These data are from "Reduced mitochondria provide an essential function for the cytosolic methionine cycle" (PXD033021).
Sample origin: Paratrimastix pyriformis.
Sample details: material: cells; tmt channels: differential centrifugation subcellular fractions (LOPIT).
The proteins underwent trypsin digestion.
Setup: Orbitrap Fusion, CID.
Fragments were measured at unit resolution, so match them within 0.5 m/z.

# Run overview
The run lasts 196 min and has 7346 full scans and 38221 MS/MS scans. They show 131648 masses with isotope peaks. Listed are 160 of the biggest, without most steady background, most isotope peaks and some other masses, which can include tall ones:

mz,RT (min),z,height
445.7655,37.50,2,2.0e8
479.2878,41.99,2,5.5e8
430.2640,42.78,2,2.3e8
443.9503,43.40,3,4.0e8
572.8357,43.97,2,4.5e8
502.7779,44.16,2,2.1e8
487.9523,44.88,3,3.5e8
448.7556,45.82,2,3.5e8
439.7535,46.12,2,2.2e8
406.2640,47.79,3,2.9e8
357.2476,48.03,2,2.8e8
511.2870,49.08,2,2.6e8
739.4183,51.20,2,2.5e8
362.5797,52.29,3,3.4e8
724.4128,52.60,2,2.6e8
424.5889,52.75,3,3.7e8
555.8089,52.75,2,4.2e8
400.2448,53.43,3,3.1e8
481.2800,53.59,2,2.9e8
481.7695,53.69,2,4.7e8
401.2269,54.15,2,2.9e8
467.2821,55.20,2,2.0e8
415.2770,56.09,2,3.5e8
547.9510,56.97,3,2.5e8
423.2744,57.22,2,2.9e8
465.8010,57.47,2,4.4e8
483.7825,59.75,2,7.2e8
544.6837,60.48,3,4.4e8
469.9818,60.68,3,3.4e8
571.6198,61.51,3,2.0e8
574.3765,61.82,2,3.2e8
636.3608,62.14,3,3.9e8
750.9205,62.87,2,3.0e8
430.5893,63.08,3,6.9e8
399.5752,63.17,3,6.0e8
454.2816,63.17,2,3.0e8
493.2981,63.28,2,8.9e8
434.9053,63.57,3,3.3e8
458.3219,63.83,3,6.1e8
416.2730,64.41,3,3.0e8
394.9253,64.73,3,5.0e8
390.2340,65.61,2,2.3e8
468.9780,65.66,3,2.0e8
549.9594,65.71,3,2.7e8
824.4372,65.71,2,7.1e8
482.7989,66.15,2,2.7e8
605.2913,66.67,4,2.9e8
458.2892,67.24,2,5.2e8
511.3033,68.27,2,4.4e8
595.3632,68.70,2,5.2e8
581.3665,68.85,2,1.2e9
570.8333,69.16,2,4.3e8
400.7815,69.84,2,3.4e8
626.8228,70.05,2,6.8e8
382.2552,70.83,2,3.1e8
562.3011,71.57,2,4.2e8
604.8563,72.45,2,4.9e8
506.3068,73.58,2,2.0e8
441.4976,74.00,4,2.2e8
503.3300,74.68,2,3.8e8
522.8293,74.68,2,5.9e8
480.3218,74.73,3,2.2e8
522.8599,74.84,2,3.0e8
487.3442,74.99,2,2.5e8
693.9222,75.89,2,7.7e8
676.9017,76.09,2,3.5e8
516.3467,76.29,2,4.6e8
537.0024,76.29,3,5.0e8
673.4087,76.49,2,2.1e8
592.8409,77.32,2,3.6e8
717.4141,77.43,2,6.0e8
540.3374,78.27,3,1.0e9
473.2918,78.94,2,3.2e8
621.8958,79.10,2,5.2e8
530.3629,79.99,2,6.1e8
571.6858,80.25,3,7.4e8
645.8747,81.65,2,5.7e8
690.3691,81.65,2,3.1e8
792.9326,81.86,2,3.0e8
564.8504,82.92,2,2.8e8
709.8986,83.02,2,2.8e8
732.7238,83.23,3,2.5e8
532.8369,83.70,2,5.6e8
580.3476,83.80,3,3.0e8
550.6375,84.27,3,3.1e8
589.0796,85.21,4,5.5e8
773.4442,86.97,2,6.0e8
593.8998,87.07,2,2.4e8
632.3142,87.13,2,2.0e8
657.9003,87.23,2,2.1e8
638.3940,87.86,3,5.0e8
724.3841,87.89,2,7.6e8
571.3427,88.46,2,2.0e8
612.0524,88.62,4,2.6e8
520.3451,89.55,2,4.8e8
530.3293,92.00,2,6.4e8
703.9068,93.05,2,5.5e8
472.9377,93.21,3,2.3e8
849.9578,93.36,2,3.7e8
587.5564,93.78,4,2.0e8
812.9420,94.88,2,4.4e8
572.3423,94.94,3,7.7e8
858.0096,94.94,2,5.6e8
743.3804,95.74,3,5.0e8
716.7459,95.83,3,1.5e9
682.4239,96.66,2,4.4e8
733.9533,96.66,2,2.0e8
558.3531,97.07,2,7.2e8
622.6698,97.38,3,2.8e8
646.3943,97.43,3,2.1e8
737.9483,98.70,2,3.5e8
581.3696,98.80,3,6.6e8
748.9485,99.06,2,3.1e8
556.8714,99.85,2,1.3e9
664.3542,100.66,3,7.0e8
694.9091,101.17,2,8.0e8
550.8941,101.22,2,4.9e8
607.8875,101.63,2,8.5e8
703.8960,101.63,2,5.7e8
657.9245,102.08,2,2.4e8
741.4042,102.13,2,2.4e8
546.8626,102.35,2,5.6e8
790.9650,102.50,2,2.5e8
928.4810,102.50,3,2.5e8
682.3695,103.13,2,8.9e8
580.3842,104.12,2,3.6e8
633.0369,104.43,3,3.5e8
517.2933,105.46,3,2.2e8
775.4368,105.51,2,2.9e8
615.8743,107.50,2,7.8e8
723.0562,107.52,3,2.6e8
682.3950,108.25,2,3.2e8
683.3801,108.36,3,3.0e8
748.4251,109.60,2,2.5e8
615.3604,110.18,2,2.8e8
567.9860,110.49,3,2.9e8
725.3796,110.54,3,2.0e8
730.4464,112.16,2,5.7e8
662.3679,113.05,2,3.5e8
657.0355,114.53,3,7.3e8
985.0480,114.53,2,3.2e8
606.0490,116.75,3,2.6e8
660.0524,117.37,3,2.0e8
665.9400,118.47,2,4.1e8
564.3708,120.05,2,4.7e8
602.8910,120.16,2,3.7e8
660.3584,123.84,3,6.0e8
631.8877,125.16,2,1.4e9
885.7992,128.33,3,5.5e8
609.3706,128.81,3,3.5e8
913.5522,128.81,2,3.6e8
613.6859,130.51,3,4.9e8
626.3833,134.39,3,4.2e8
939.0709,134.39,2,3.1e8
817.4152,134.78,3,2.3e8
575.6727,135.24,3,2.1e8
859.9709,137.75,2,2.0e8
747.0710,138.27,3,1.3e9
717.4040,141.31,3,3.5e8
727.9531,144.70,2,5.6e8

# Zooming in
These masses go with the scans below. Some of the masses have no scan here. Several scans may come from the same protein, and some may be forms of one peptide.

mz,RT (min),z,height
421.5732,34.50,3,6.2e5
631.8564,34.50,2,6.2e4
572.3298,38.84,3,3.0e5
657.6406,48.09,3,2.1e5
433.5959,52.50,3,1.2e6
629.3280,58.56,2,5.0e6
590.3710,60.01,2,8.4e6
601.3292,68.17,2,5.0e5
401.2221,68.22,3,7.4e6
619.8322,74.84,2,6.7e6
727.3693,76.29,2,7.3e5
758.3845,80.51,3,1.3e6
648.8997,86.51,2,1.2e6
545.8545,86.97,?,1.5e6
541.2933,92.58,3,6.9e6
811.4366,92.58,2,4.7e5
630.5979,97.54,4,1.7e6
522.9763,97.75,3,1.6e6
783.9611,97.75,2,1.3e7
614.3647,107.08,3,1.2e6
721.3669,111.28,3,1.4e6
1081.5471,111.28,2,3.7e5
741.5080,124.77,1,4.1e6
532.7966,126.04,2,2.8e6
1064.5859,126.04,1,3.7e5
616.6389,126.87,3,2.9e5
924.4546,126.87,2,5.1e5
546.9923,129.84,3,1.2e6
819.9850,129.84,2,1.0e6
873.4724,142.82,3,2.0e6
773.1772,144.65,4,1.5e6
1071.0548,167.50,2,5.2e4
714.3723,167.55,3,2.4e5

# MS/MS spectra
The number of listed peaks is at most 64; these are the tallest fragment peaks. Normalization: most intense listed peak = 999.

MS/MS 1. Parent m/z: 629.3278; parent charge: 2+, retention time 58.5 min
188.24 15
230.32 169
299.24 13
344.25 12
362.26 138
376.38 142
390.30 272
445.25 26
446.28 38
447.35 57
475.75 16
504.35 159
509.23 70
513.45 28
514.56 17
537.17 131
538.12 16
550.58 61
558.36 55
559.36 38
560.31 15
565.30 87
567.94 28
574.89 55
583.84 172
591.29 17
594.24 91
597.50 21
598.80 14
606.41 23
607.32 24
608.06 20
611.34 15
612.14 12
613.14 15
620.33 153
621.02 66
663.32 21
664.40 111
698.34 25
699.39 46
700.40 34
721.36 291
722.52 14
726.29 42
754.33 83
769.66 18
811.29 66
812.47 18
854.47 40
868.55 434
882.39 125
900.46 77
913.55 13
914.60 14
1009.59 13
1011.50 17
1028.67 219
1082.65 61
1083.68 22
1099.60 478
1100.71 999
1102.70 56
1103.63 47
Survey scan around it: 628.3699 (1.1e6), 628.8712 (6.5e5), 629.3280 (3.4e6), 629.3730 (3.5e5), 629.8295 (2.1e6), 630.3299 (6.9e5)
Peptide: (+229.16)-C(+57.02)FGC(+57.02)GAK(+229.16) (0.99)
Assignments: {"y1": 376.38, "y2": 447.35, "y3": 504.35, "y4": 664.40, "y5": 721.36, "y6": 868.55, "b1": 390.30, "b2": 537.17, "b3": 594.24, "b4": 754.33, "b5": 811.29, "b6": 882.39, "a1": 362.26, "a2": 509.23, "a4": 726.29, "a6": 854.47, "precursor-H2O^2": 620.33, "b2 13C": 538.12, "y5 13C": 722.52, "b5 13C": 812.47}

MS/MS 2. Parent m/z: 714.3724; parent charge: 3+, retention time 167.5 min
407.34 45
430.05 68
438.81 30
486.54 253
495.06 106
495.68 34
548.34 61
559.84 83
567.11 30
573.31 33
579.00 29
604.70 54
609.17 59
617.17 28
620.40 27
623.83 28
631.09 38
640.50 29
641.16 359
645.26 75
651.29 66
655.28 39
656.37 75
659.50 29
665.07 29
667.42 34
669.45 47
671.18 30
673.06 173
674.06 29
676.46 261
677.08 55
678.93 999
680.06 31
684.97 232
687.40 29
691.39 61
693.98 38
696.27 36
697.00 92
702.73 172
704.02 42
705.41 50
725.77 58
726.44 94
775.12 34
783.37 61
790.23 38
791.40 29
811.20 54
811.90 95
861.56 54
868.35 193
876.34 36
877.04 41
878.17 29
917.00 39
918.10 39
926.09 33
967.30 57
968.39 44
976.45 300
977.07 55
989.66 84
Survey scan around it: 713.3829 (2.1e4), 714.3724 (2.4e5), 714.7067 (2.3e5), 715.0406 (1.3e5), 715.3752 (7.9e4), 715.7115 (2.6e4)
Peptide: (+229.16)-EMLTATIQYAVNGIDTTA (0.90)
Assignments: {"y7": 691.39, "y9": 861.56, "b7": 989.66, "b9^2": 641.16, "b13^2": 811.90, "b14^2": 868.35, "b16^2": 976.45, "b10^2 or a4": 676.46}

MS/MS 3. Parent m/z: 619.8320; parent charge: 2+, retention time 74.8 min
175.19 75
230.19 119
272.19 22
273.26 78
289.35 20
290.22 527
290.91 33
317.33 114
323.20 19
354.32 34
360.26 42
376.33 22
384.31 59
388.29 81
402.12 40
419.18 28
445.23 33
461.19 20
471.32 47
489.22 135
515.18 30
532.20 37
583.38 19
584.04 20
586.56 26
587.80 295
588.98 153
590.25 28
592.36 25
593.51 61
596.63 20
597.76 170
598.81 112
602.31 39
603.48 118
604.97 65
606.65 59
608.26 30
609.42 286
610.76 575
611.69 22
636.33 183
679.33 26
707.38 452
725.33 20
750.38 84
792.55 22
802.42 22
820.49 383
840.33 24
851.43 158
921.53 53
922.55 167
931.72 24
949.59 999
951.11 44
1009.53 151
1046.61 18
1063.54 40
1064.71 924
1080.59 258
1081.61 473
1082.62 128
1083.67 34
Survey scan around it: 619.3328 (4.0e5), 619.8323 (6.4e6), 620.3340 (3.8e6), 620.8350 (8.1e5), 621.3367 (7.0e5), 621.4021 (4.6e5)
Peptide: (+229.16)-SATFALEDR (0.99)
Assignments: {"y1": 175.19, "y2": 290.22, "y3": 419.18, "y5": 603.48, "y6": 750.38, "y7": 851.43, "y8": 922.55, "b1": 317.33, "b2": 388.29, "b3": 489.22, "b4": 636.33, "b5": 707.38, "b6": 820.49, "b7": 949.59, "b8": 1064.71, "y2-H2O": 272.19, "y2-NH3": 273.26, "y3-NH3": 402.12, "b3-H2O": 471.32, "b6-H2O": 802.42, "b8-H2O": 1046.61, "a1": 289.35, "a2": 360.26, "a6": 792.55, "a7": 921.53, "precursor-H2O^2": 610.76}

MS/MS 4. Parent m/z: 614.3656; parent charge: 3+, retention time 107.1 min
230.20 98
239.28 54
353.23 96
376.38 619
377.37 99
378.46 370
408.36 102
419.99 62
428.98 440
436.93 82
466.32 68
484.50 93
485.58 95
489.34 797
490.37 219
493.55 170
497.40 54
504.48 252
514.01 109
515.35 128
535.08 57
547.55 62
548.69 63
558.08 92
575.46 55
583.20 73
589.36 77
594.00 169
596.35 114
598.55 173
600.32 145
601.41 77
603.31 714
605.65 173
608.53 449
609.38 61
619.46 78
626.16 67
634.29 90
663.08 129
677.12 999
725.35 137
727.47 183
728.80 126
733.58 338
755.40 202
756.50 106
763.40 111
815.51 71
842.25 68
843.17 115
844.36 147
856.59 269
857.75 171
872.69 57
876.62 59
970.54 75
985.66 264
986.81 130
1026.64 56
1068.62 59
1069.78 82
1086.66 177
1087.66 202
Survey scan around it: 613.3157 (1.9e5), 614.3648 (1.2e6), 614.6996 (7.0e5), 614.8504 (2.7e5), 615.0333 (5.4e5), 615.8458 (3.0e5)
Peptide: (+229.16)-LATVLEETHELK(+229.16) (0.99)
Assignments: {"y1": 376.38, "y2": 489.34, "y4": 755.40, "y4^2": 378.46, "y7^2": 558.08, "b3": 515.35, "b5": 727.47, "b6^2": 428.98, "b8": 1086.66, "b10^2": 677.12, "b11^2": 733.58, "b3-H2O": 497.40, "b4-H2O": 596.35, "b8-H2O": 1068.62, "b8-H2O^2": 535.08, "b9-H2O^2": 603.31, "b7-H2O^2 or y6-H2O^2": 484.50, "y6^2 or b7^2": 493.55, "y5 or b6": 856.59, "b7 or y6": 985.66, "precursor-H2O^3": 608.53, "y1 13C": 377.37, "y2 13C": 490.37, "y4 13C": 756.50}

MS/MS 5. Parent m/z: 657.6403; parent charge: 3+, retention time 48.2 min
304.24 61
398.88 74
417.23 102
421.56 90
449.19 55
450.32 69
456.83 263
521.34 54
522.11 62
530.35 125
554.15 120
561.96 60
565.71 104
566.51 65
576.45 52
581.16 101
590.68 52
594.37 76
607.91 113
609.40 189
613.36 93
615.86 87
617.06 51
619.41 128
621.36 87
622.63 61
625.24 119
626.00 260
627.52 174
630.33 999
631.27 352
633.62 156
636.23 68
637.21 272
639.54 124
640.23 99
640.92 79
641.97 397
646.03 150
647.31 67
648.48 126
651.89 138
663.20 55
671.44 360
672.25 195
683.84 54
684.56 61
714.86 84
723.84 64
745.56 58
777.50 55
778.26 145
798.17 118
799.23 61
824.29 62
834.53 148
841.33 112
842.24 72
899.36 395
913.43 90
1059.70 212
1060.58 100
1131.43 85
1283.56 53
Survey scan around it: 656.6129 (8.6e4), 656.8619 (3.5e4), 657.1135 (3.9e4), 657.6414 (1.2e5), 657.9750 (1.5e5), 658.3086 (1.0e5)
Peptide: (+229.16)-SPTDPNAC(+57.02)TDEHIER (0.99)
Assignments: {"y2": 304.24, "y3": 417.23, "y4": 554.15, "y6": 798.17, "y7": 899.36, "y7^2": 450.32, "y8^2": 530.35, "y9^2": 565.71, "y10^2": 622.63, "y11^2": 671.44, "b4": 630.33, "b6": 841.33, "b7^2": 456.83, "b12^2": 778.26, "b13^2": 834.53, "y8-H2O^2": 521.34, "b6-NH3": 824.29, "precursor-H2O^3": 651.89, "b4 13C": 631.27, "y6 13C": 799.23, "b6 13C": 842.24}

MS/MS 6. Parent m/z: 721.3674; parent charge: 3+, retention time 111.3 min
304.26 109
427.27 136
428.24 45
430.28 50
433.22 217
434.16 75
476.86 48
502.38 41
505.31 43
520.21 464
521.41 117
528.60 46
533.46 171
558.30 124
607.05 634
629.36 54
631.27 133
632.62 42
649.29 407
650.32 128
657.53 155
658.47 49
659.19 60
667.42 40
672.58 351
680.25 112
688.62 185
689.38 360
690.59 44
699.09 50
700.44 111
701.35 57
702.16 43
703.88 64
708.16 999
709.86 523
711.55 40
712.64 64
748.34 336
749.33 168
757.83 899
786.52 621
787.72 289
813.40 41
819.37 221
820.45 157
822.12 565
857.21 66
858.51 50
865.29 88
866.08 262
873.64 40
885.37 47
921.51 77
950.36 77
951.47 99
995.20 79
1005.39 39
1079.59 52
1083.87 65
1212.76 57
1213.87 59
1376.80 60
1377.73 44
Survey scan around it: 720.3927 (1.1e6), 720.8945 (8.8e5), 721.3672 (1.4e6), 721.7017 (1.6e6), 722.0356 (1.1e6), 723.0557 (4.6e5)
Peptide: (+229.16)-TVQVEPSLEMAVESEER (0.99)
Assignments: {"y2": 304.26, "y3": 433.22, "y4": 520.21, "y5": 649.29, "y6": 748.34, "y7": 819.37, "y8": 950.36, "y9": 1079.59, "y12^2": 688.62, "b2": 430.28, "b3": 558.30, "b4": 657.53, "b5": 786.52, "b9": 1212.76, "b9^2": 607.05, "b10^2": 672.58, "b11^2": 708.16, "b12^2": 757.83, "b13^2": 822.12, "b14^2": 865.29, "b8-H2O^2": 533.46, "y5-H2O or y11-H2O^2": 631.27, "y3 13C": 434.16, "y5 13C": 650.32, "b4 13C": 658.47, "y6 13C": 749.33, "b5 13C": 787.72}

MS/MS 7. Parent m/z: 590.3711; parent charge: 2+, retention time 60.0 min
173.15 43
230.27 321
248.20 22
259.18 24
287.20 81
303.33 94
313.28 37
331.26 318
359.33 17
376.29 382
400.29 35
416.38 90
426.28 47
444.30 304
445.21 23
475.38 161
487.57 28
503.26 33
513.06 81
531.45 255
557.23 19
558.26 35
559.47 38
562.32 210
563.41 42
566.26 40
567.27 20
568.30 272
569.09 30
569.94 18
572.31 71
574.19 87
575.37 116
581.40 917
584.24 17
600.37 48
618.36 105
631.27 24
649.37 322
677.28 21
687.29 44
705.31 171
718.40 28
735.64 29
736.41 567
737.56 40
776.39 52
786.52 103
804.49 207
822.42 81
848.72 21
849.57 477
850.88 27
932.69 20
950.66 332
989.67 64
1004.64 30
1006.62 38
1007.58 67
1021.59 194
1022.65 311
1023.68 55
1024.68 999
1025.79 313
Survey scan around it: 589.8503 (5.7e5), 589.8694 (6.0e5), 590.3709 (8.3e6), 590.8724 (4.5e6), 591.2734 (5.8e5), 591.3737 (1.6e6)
Peptide: (+229.16)-TLSSSVK(+229.16) (0.99)
Assignments: {"y1": 376.29, "y2": 475.38, "y3": 562.32, "y4": 649.37, "y5": 736.41, "y6": 849.57, "b1": 331.26, "b2": 444.30, "b3": 531.45, "b4": 618.36, "b5": 705.31, "b6": 804.49, "y1-NH3": 359.33, "y5-H2O": 718.40, "b2-H2O": 426.28, "b4-H2O": 600.37, "b6-H2O": 786.52, "a1": 303.33, "a3": 503.26, "a2 or y6-H2O^2": 416.38, "precursor-H2O^2": 581.40, "b2 13C": 445.21, "y3 13C": 563.41, "y5 13C": 737.56}

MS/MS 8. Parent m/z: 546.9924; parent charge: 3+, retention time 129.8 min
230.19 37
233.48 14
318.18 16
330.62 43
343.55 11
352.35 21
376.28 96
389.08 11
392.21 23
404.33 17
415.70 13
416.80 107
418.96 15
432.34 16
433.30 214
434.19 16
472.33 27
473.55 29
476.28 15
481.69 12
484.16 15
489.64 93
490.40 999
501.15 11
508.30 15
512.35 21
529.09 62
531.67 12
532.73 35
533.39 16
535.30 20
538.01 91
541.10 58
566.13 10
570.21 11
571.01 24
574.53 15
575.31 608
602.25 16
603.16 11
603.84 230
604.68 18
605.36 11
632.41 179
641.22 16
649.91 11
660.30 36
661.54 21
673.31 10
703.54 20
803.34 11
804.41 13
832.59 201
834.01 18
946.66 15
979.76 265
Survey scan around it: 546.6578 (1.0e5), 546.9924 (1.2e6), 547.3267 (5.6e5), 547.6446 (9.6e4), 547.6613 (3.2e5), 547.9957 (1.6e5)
Peptide: (+229.16)-GVFVAEFIGGGK(+229.16) (0.98)
Assignments: {"y1": 376.28, "y2": 433.30, "y3": 490.40, "y5": 660.30, "y5^2": 330.62, "b5^2": 352.35, "b6": 832.59, "b6^2": 416.80, "b7": 979.76, "b9^2": 575.31, "b10^2": 603.84, "y3-H2O": 472.33, "b8-H2O^2": 538.01, "b4 or b11^2": 632.41, "precursor-H2O^3": 541.10, "y2 13C": 434.19}

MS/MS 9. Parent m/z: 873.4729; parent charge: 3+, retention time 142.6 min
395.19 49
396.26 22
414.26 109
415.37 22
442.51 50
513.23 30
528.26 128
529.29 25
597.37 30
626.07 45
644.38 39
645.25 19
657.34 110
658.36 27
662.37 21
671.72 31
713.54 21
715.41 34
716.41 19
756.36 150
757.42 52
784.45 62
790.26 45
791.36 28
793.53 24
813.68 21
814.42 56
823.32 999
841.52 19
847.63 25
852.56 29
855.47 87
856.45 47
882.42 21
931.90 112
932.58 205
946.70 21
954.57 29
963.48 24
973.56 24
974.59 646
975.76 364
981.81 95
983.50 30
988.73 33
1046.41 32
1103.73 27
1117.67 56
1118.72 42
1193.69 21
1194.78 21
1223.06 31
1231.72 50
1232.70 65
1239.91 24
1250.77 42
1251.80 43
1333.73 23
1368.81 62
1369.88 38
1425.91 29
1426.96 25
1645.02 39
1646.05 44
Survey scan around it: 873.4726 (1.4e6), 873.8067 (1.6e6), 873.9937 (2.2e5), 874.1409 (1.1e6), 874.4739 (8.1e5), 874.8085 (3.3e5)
Peptide: (+229.16)-GLLMAC(+57.02)VPPAEGPLQVVENPAAR (0.99)
Assignments: {"y4": 414.26, "y5": 528.26, "y6": 657.34, "y7": 756.36, "y8": 855.47, "y9": 983.50, "y11": 1193.69, "y11^2": 597.37, "y12": 1250.77, "y12^2": 626.07, "y16": 1645.02, "y16^2": 823.32, "b3": 513.23, "b4": 644.38, "b5": 715.41, "b7": 974.59, "b11": 1368.81, "b12^2": 713.54, "b16^2": 931.90, "b17^2": 981.81, "y12-H2O": 1232.70, "y4 13C": 415.37, "y5 13C": 529.29, "b4 13C": 645.25, "y6 13C": 658.36, "b5 13C": 716.41, "y7 13C": 757.42, "y8 13C": 856.45, "b7 13C": 975.76, "b11 13C": 1369.88, "y16 13C": 1646.05}

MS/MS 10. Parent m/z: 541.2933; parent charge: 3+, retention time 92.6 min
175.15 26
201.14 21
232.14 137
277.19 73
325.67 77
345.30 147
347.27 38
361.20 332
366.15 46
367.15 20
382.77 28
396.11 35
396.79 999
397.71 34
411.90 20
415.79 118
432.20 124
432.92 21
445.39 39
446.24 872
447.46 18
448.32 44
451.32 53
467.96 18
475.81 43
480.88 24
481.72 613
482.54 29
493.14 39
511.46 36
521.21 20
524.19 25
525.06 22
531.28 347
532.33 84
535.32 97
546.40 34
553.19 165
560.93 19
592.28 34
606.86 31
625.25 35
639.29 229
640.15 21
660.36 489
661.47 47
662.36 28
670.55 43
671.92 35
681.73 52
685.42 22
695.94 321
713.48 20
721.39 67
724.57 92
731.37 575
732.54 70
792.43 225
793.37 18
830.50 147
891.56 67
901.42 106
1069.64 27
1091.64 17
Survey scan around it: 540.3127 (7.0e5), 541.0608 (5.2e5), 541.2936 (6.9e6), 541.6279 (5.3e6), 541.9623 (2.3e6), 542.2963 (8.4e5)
Peptide: (+229.16)-HADPAAVAEWIGR (0.99)
Assignments: {"y1": 175.15, "y2": 232.14, "y3": 345.30, "y4": 531.28, "y5": 660.36, "y6": 731.37, "y6^2": 366.15, "y7": 830.50, "y7^2": 415.79, "y8": 901.42, "y8^2": 451.32, "y10": 1069.64, "b3": 553.19, "b3^2": 277.19, "b4^2": 325.67, "b5": 721.39, "b5^2": 361.20, "b6": 792.43, "b6^2": 396.79, "b7": 891.56, "b7^2": 446.24, "b8^2": 481.72, "b9": 1091.64, "b9^2": 546.40, "b10^2": 639.29, "b11^2": 695.94, "b12^2": 724.57, "y4 13C": 532.33, "y5 13C": 661.47, "y6 13C": 732.54, "b6 13C": 793.37}

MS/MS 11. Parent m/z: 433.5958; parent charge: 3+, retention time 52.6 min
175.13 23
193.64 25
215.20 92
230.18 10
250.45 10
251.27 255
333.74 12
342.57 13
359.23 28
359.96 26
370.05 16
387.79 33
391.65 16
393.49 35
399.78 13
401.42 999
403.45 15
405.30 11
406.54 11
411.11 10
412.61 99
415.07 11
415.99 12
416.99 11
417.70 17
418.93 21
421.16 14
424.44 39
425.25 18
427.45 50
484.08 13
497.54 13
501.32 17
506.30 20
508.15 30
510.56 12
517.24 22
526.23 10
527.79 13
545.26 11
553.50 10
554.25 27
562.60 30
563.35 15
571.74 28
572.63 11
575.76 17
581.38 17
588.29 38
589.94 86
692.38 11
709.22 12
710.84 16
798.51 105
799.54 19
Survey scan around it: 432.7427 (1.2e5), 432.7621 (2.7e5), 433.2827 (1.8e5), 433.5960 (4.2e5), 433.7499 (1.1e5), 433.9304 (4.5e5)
Peptide: (+229.16)-RDPIAAGTLR (0.75); or something else (0.25)
Assignments: {"y1": 175.13, "y5": 517.24, "y6": 588.29, "y8": 798.51, "b1^2": 193.64, "b2^2": 251.27, "b6^2": 427.45, "y8 13C": 799.54}

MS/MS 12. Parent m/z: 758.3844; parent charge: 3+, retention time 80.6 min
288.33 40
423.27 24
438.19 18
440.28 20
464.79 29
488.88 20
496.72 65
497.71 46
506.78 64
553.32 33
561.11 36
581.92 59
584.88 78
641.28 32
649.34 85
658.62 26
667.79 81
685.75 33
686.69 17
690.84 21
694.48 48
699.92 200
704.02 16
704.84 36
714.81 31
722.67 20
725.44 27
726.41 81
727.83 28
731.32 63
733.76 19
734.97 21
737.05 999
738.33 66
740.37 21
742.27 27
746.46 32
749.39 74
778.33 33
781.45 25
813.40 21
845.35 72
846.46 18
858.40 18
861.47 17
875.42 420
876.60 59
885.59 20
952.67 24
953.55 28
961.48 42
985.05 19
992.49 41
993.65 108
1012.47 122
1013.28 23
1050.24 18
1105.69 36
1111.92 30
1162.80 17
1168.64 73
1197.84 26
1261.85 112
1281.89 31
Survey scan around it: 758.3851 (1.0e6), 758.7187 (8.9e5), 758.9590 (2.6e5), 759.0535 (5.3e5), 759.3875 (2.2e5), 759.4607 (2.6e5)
Peptide: (+229.16)-M(+15.99)SGQPVFIGVHPSNC(+57.02)ELR (0.99)
Assignments: {"y2": 288.33, "y6": 778.33, "y7": 875.42, "y8": 1012.47, "y10": 1168.64, "y10^2": 584.88, "y11^2": 641.28, "y12^2": 714.81, "b4": 649.34, "b5": 746.46, "b6": 845.35, "b7": 992.49, "b8": 1105.69, "b9^2": 581.92, "b10": 1261.85, "b11^2": 699.92, "b16^2": 993.65, "b6 13C": 846.46, "y7 13C": 876.60, "y8 13C": 1013.28}

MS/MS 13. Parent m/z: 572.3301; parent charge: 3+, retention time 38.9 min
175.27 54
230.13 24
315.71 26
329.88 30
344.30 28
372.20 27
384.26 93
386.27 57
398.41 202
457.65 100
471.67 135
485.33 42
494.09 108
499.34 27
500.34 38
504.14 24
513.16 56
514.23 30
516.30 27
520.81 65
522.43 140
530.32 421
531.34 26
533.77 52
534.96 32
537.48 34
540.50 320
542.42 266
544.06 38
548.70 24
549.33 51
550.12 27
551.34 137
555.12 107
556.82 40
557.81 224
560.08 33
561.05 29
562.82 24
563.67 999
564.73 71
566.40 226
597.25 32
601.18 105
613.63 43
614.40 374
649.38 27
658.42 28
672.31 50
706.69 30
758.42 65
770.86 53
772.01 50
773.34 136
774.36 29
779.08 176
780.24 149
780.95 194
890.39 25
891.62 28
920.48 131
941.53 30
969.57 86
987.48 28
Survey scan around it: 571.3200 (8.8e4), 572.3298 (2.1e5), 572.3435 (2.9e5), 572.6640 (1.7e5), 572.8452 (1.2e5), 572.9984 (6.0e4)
Peptide: (+229.16)-K(+229.16)AHFTAPSNQR (0.99)
Assignments: {"y1": 175.27, "y4": 504.14, "y5": 601.18, "y6": 672.31, "y7": 773.34, "y8": 920.48, "b2": 658.42, "b3^2": 398.41, "b5^2": 522.43, "b6^2": 557.81, "b10^2": 770.86, "b4^2 or b9^3": 471.67, "precursor-H2O^3": 566.40, "y7 13C": 774.36}

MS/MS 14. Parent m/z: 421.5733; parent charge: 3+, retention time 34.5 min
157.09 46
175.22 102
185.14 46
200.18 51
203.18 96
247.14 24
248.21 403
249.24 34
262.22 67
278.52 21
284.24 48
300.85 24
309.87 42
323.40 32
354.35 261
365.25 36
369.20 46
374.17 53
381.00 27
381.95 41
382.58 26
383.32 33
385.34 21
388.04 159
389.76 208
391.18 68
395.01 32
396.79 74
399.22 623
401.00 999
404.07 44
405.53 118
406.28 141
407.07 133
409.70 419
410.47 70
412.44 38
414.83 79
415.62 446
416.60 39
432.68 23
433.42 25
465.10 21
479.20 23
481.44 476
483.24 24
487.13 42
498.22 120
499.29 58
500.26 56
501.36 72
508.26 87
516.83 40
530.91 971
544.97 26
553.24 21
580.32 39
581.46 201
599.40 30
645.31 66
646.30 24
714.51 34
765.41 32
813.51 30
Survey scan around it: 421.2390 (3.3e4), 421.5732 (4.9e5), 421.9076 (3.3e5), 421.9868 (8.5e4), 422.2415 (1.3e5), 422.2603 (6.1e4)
Peptide: (+229.16)-TTVSFVHSR (0.98)
Assignments: {"y1": 175.22, "y2": 262.22, "y3": 399.22, "y4": 498.22, "y5": 645.31, "b5": 765.41, "precursor-H2O^3": 415.62, "y5 13C": 646.30}

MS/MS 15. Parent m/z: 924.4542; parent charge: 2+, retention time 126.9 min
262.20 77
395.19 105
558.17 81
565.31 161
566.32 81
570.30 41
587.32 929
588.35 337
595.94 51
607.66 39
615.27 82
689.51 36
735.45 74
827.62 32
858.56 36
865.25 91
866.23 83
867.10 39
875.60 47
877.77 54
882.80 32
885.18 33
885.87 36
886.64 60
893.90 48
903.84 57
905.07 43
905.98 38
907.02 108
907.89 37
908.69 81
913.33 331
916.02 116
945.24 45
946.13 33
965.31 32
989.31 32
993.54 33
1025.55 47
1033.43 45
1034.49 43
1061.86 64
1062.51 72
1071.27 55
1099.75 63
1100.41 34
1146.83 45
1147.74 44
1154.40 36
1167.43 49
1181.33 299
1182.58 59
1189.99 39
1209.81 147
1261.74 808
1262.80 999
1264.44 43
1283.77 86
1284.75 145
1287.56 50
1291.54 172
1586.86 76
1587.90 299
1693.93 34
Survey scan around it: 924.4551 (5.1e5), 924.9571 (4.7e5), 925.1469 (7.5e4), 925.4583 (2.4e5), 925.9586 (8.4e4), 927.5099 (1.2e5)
Peptide: (+229.16)-GYDTGYFIDPLDSR (0.99)
Assignments: {"y2": 262.20, "y5": 587.32, "y11": 1283.77, "b3": 565.31, "b6": 886.64, "b7": 1033.43, "b8": 1146.83, "b9": 1261.74, "b12": 1586.86, "y5-NH3": 570.30, "a6": 858.56, "y5 13C": 588.35}

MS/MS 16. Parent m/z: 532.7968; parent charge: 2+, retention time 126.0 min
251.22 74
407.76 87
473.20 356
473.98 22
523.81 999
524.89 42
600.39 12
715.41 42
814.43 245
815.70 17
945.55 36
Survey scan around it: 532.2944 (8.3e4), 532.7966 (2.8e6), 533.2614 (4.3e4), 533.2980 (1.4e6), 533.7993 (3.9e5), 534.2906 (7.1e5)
Peptide: (+229.16)-LSGLDVMT (0.99)
Assignments: {"y2": 251.22, "b4": 600.39, "b5": 715.41, "b6": 814.43, "b7": 945.55, "precursor-H2O^2": 523.81}

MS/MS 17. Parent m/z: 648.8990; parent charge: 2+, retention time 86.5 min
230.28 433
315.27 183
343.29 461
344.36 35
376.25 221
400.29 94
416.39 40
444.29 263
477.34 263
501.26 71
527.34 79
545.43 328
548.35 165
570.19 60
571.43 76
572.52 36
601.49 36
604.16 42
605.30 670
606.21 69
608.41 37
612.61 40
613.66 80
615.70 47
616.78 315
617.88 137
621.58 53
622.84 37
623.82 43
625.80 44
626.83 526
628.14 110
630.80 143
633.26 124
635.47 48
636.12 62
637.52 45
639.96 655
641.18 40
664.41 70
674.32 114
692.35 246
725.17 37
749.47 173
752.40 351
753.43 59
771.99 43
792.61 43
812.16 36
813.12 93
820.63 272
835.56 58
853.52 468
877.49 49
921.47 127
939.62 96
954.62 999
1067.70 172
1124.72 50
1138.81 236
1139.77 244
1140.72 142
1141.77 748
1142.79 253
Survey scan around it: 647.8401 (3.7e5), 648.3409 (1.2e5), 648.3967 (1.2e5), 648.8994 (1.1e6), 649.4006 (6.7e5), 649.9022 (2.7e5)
Peptide: (+229.16)-LTTFGATK(+229.16) (0.99)
Assignments: {"y1": 376.25, "y2": 477.34, "y3": 548.35, "y4": 605.30, "y5": 752.40, "y6": 853.52, "y7": 954.62, "b1": 343.29, "b2": 444.29, "b3": 545.43, "b4": 692.35, "b5": 749.47, "b6": 820.63, "b7": 921.47, "y6-H2O": 835.56, "b3-H2O": 527.34, "a1": 315.27, "a2": 416.39, "a4": 664.41, "precursor-H2O^2": 639.96, "y4 13C": 606.21, "y5 13C": 753.43}

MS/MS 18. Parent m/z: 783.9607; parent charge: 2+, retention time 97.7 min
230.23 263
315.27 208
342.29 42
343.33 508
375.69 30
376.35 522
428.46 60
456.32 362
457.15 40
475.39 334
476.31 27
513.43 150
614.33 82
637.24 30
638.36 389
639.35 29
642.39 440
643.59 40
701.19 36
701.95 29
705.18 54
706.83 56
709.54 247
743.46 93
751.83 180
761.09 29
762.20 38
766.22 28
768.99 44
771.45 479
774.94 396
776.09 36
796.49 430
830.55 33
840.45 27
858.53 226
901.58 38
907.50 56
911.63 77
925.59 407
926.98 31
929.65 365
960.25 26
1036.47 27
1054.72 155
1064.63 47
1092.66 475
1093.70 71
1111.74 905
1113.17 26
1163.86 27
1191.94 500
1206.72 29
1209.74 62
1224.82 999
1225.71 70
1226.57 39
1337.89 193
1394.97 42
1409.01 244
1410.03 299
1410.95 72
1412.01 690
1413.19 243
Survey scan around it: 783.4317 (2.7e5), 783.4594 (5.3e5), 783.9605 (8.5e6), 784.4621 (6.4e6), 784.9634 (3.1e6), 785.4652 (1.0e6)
Peptide: (+229.16)-ILGEESAYVK(+229.16) (0.99)
Assignments: {"y1": 376.35, "y2": 475.39, "y3": 638.36, "y4": 709.54, "y5": 796.49, "y6": 925.59, "y7": 1054.72, "y8": 1111.74, "y9": 1224.82, "b1": 343.33, "b2": 456.32, "b3": 513.43, "b4": 642.39, "b5": 771.45, "b6": 858.53, "b7": 929.65, "b8": 1092.66, "b9": 1191.94, "y6-H2O": 907.50, "y7-H2O": 1036.47, "y9-H2O": 1206.72, "b6-H2O": 840.45, "b7-H2O": 911.63, "a1": 315.27, "a2": 428.46, "a4": 614.33, "a5": 743.46, "a6": 830.55, "a7": 901.58, "a8": 1064.63, "precursor-H2O^2": 774.94, "b2 13C": 457.15, "y2 13C": 476.31, "y3 13C": 639.35, "b4 13C": 643.59, "y9 13C": 1225.71}

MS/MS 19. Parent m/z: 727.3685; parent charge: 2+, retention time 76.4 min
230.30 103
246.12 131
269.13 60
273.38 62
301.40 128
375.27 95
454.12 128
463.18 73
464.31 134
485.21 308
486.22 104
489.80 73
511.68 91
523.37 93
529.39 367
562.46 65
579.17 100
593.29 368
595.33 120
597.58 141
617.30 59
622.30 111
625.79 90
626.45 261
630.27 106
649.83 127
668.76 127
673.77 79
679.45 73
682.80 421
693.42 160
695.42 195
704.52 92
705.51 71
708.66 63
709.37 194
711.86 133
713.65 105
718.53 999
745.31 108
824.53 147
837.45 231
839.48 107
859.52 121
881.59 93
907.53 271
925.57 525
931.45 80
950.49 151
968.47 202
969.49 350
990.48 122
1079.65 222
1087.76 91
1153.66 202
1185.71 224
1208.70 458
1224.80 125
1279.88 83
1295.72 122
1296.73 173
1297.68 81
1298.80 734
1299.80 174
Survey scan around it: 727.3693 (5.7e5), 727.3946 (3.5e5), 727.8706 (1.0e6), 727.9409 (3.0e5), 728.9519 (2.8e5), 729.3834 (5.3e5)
Peptide: (+229.16)-AYMNQLEEAR (0.99)
Assignments: {"y2": 246.12, "y3": 375.27, "y5": 617.30, "y6": 745.31, "y7": 859.52, "y8": 990.48, "y9": 1153.66, "b2": 464.31, "b3": 595.33, "b4": 709.37, "b5": 837.45, "b6": 950.49, "b7": 1079.65, "b8": 1208.70, "a1": 273.38, "precursor-H2O^2": 718.53}

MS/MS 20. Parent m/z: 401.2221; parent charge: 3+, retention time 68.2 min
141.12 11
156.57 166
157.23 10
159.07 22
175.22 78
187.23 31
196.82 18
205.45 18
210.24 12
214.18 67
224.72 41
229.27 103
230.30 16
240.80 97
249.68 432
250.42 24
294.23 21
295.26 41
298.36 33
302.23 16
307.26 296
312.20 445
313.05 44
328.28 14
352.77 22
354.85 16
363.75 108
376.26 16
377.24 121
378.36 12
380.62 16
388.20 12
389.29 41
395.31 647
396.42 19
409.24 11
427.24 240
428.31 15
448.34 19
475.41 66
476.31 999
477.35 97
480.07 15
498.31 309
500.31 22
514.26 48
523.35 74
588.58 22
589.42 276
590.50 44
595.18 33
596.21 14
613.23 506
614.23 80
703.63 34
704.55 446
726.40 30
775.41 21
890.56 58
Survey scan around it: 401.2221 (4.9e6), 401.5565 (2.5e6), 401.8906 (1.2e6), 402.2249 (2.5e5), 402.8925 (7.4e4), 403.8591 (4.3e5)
Peptide: (+229.16)-FVLDADHR (0.99)
Assignments: {"y1": 175.22, "y2": 312.20, "y2^2": 156.57, "y3": 427.24, "y3^2": 214.18, "y4": 498.31, "y4^2": 249.68, "y5": 613.23, "y5^2": 307.26, "y6": 726.40, "y6^2": 363.75, "b1": 377.24, "b2": 476.31, "b3": 589.42, "b4": 704.55, "b4^2": 352.77, "b5": 775.41, "b6": 890.56, "b7^2": 514.26, "y2-H2O": 294.23, "y4-H2O^2": 240.80, "precursor-H2O^3": 395.31, "b1 13C": 378.36, "y3 13C": 428.31, "b2 13C": 477.35, "b3 13C": 590.50, "y5 13C": 614.23}

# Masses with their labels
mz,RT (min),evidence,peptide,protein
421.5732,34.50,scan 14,(+229.16)-TTVSFVHSR,Uncharacterized protein (A0ABQ8URQ0)
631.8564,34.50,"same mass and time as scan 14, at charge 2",(+229.16)-TTVSFVHSR,Uncharacterized protein (A0ABQ8URQ0)
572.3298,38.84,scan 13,(+229.16)-K(+229.16)AHFTAPSNQR,60S ribosomal protein L26 (A0ABQ8UN77)
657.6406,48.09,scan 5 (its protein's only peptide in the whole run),(+229.16)-SPTDPNAC(+57.02)TDEHIER,Rho family small GTPase (A0ABQ8URM4) (rests on one peptide)
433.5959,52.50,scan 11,(+229.16)-RDPIAAGTLR (uncertain),"Actin-binding protein F (A0ABQ8UXR4), if the peptide is right"
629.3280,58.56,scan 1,(+229.16)-C(+57.02)FGC(+57.02)GAK(+229.16),Uncharacterized protein (A0ABQ8URQ0)
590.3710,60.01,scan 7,(+229.16)-TLSSSVK(+229.16),Actin-binding protein F (A0ABQ8UXR4)
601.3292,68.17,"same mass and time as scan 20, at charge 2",(+229.16)-FVLDADHR,Actin-binding protein F (A0ABQ8UXR4)
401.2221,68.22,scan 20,(+229.16)-FVLDADHR,Actin-binding protein F (A0ABQ8UXR4)
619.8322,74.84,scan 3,(+229.16)-SATFALEDR,Uncharacterized protein (A0ABQ8URQ0)
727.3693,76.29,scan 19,(+229.16)-AYMNQLEEAR,RanBP2-type domain-containing protein (A0ABQ8UGJ2)
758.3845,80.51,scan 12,(+229.16)-M(+15.99)SGQPVFIGVHPSNC(+57.02)ELR,60S ribosomal protein L26 (A0ABQ8UN77)
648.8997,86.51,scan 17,(+229.16)-LTTFGATK(+229.16),Actin-binding protein F (A0ABQ8UXR4)
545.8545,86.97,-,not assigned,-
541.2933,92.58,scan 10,(+229.16)-HADPAAVAEWIGR,Actin-binding protein F (A0ABQ8UXR4)
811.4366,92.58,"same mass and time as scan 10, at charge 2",(+229.16)-HADPAAVAEWIGR,Actin-binding protein F (A0ABQ8UXR4)
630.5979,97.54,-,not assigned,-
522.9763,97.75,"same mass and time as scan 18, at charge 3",(+229.16)-ILGEESAYVK(+229.16),Actin-binding protein F (A0ABQ8UXR4)
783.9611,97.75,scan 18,(+229.16)-ILGEESAYVK(+229.16),Actin-binding protein F (A0ABQ8UXR4)
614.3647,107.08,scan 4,(+229.16)-LATVLEETHELK(+229.16),RanBP2-type domain-containing protein (A0ABQ8UGJ2)
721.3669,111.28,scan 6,(+229.16)-TVQVEPSLEMAVESEER,Actin-binding protein F (A0ABQ8UXR4)
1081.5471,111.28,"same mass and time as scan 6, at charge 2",(+229.16)-TVQVEPSLEMAVESEER,Actin-binding protein F (A0ABQ8UXR4)
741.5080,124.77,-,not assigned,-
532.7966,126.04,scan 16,(+229.16)-LSGLDVMT,Uncharacterized protein (A0ABQ8URQ0)
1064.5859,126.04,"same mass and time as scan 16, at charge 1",(+229.16)-LSGLDVMT,Uncharacterized protein (A0ABQ8URQ0)
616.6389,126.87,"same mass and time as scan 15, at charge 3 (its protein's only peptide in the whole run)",(+229.16)-GYDTGYFIDPLDSR,TRAF-type domain-containing protein (A0ABQ8UE37) (rests on one peptide)
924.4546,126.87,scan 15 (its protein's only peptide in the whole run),(+229.16)-GYDTGYFIDPLDSR,TRAF-type domain-containing protein (A0ABQ8UE37) (rests on one peptide)
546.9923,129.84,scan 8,(+229.16)-GVFVAEFIGGGK(+229.16),Actin-binding protein F (A0ABQ8UXR4)
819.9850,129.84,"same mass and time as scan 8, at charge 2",(+229.16)-GVFVAEFIGGGK(+229.16),Actin-binding protein F (A0ABQ8UXR4)
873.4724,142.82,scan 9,(+229.16)-GLLMAC(+57.02)VPPAEGPLQVVENPAAR,Actin-binding protein F (A0ABQ8UXR4)
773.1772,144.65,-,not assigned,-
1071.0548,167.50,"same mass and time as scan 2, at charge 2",(+229.16)-EMLTATIQYAVNGIDTTA,Actin-binding protein F (A0ABQ8UXR4)
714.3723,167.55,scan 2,(+229.16)-EMLTATIQYAVNGIDTTA,Actin-binding protein F (A0ABQ8UXR4)

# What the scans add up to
- Scans 1, 3, 14 and 16: 4 peptides of Uncharacterized protein (PAPYR_2234, A0ABQ8URQ0). These scans cover residues 30-37, 174-182, 186-194 and 289-295 of its 316 residues.
- Scans 2, 6, 7, 8, 9, 10, 17, 18 and 20: 9 peptides of Actin-binding protein F (PAPYR_115, A0ABQ8UXR4). These scans cover residues 13-20, 82-91, 519-530, 823-840, 973-979, 1093-1100, 1837-1859, 1938-1950 and 2211-2227 of its 2416 residues. Scan 11 may belong here too.
- Scans 4 and 19: 2 peptides of RanBP2-type domain-containing protein (PAPYR_5922, A0ABQ8UGJ2). These scans cover residues 180-191 and 303-312 of its 405 residues.
- Scans 12 and 13: 2 peptides of 60S ribosomal protein L26 (PAPYR_5288, A0ABQ8UN77). These scans cover residues 17-27 and 91-108 of its 147 residues.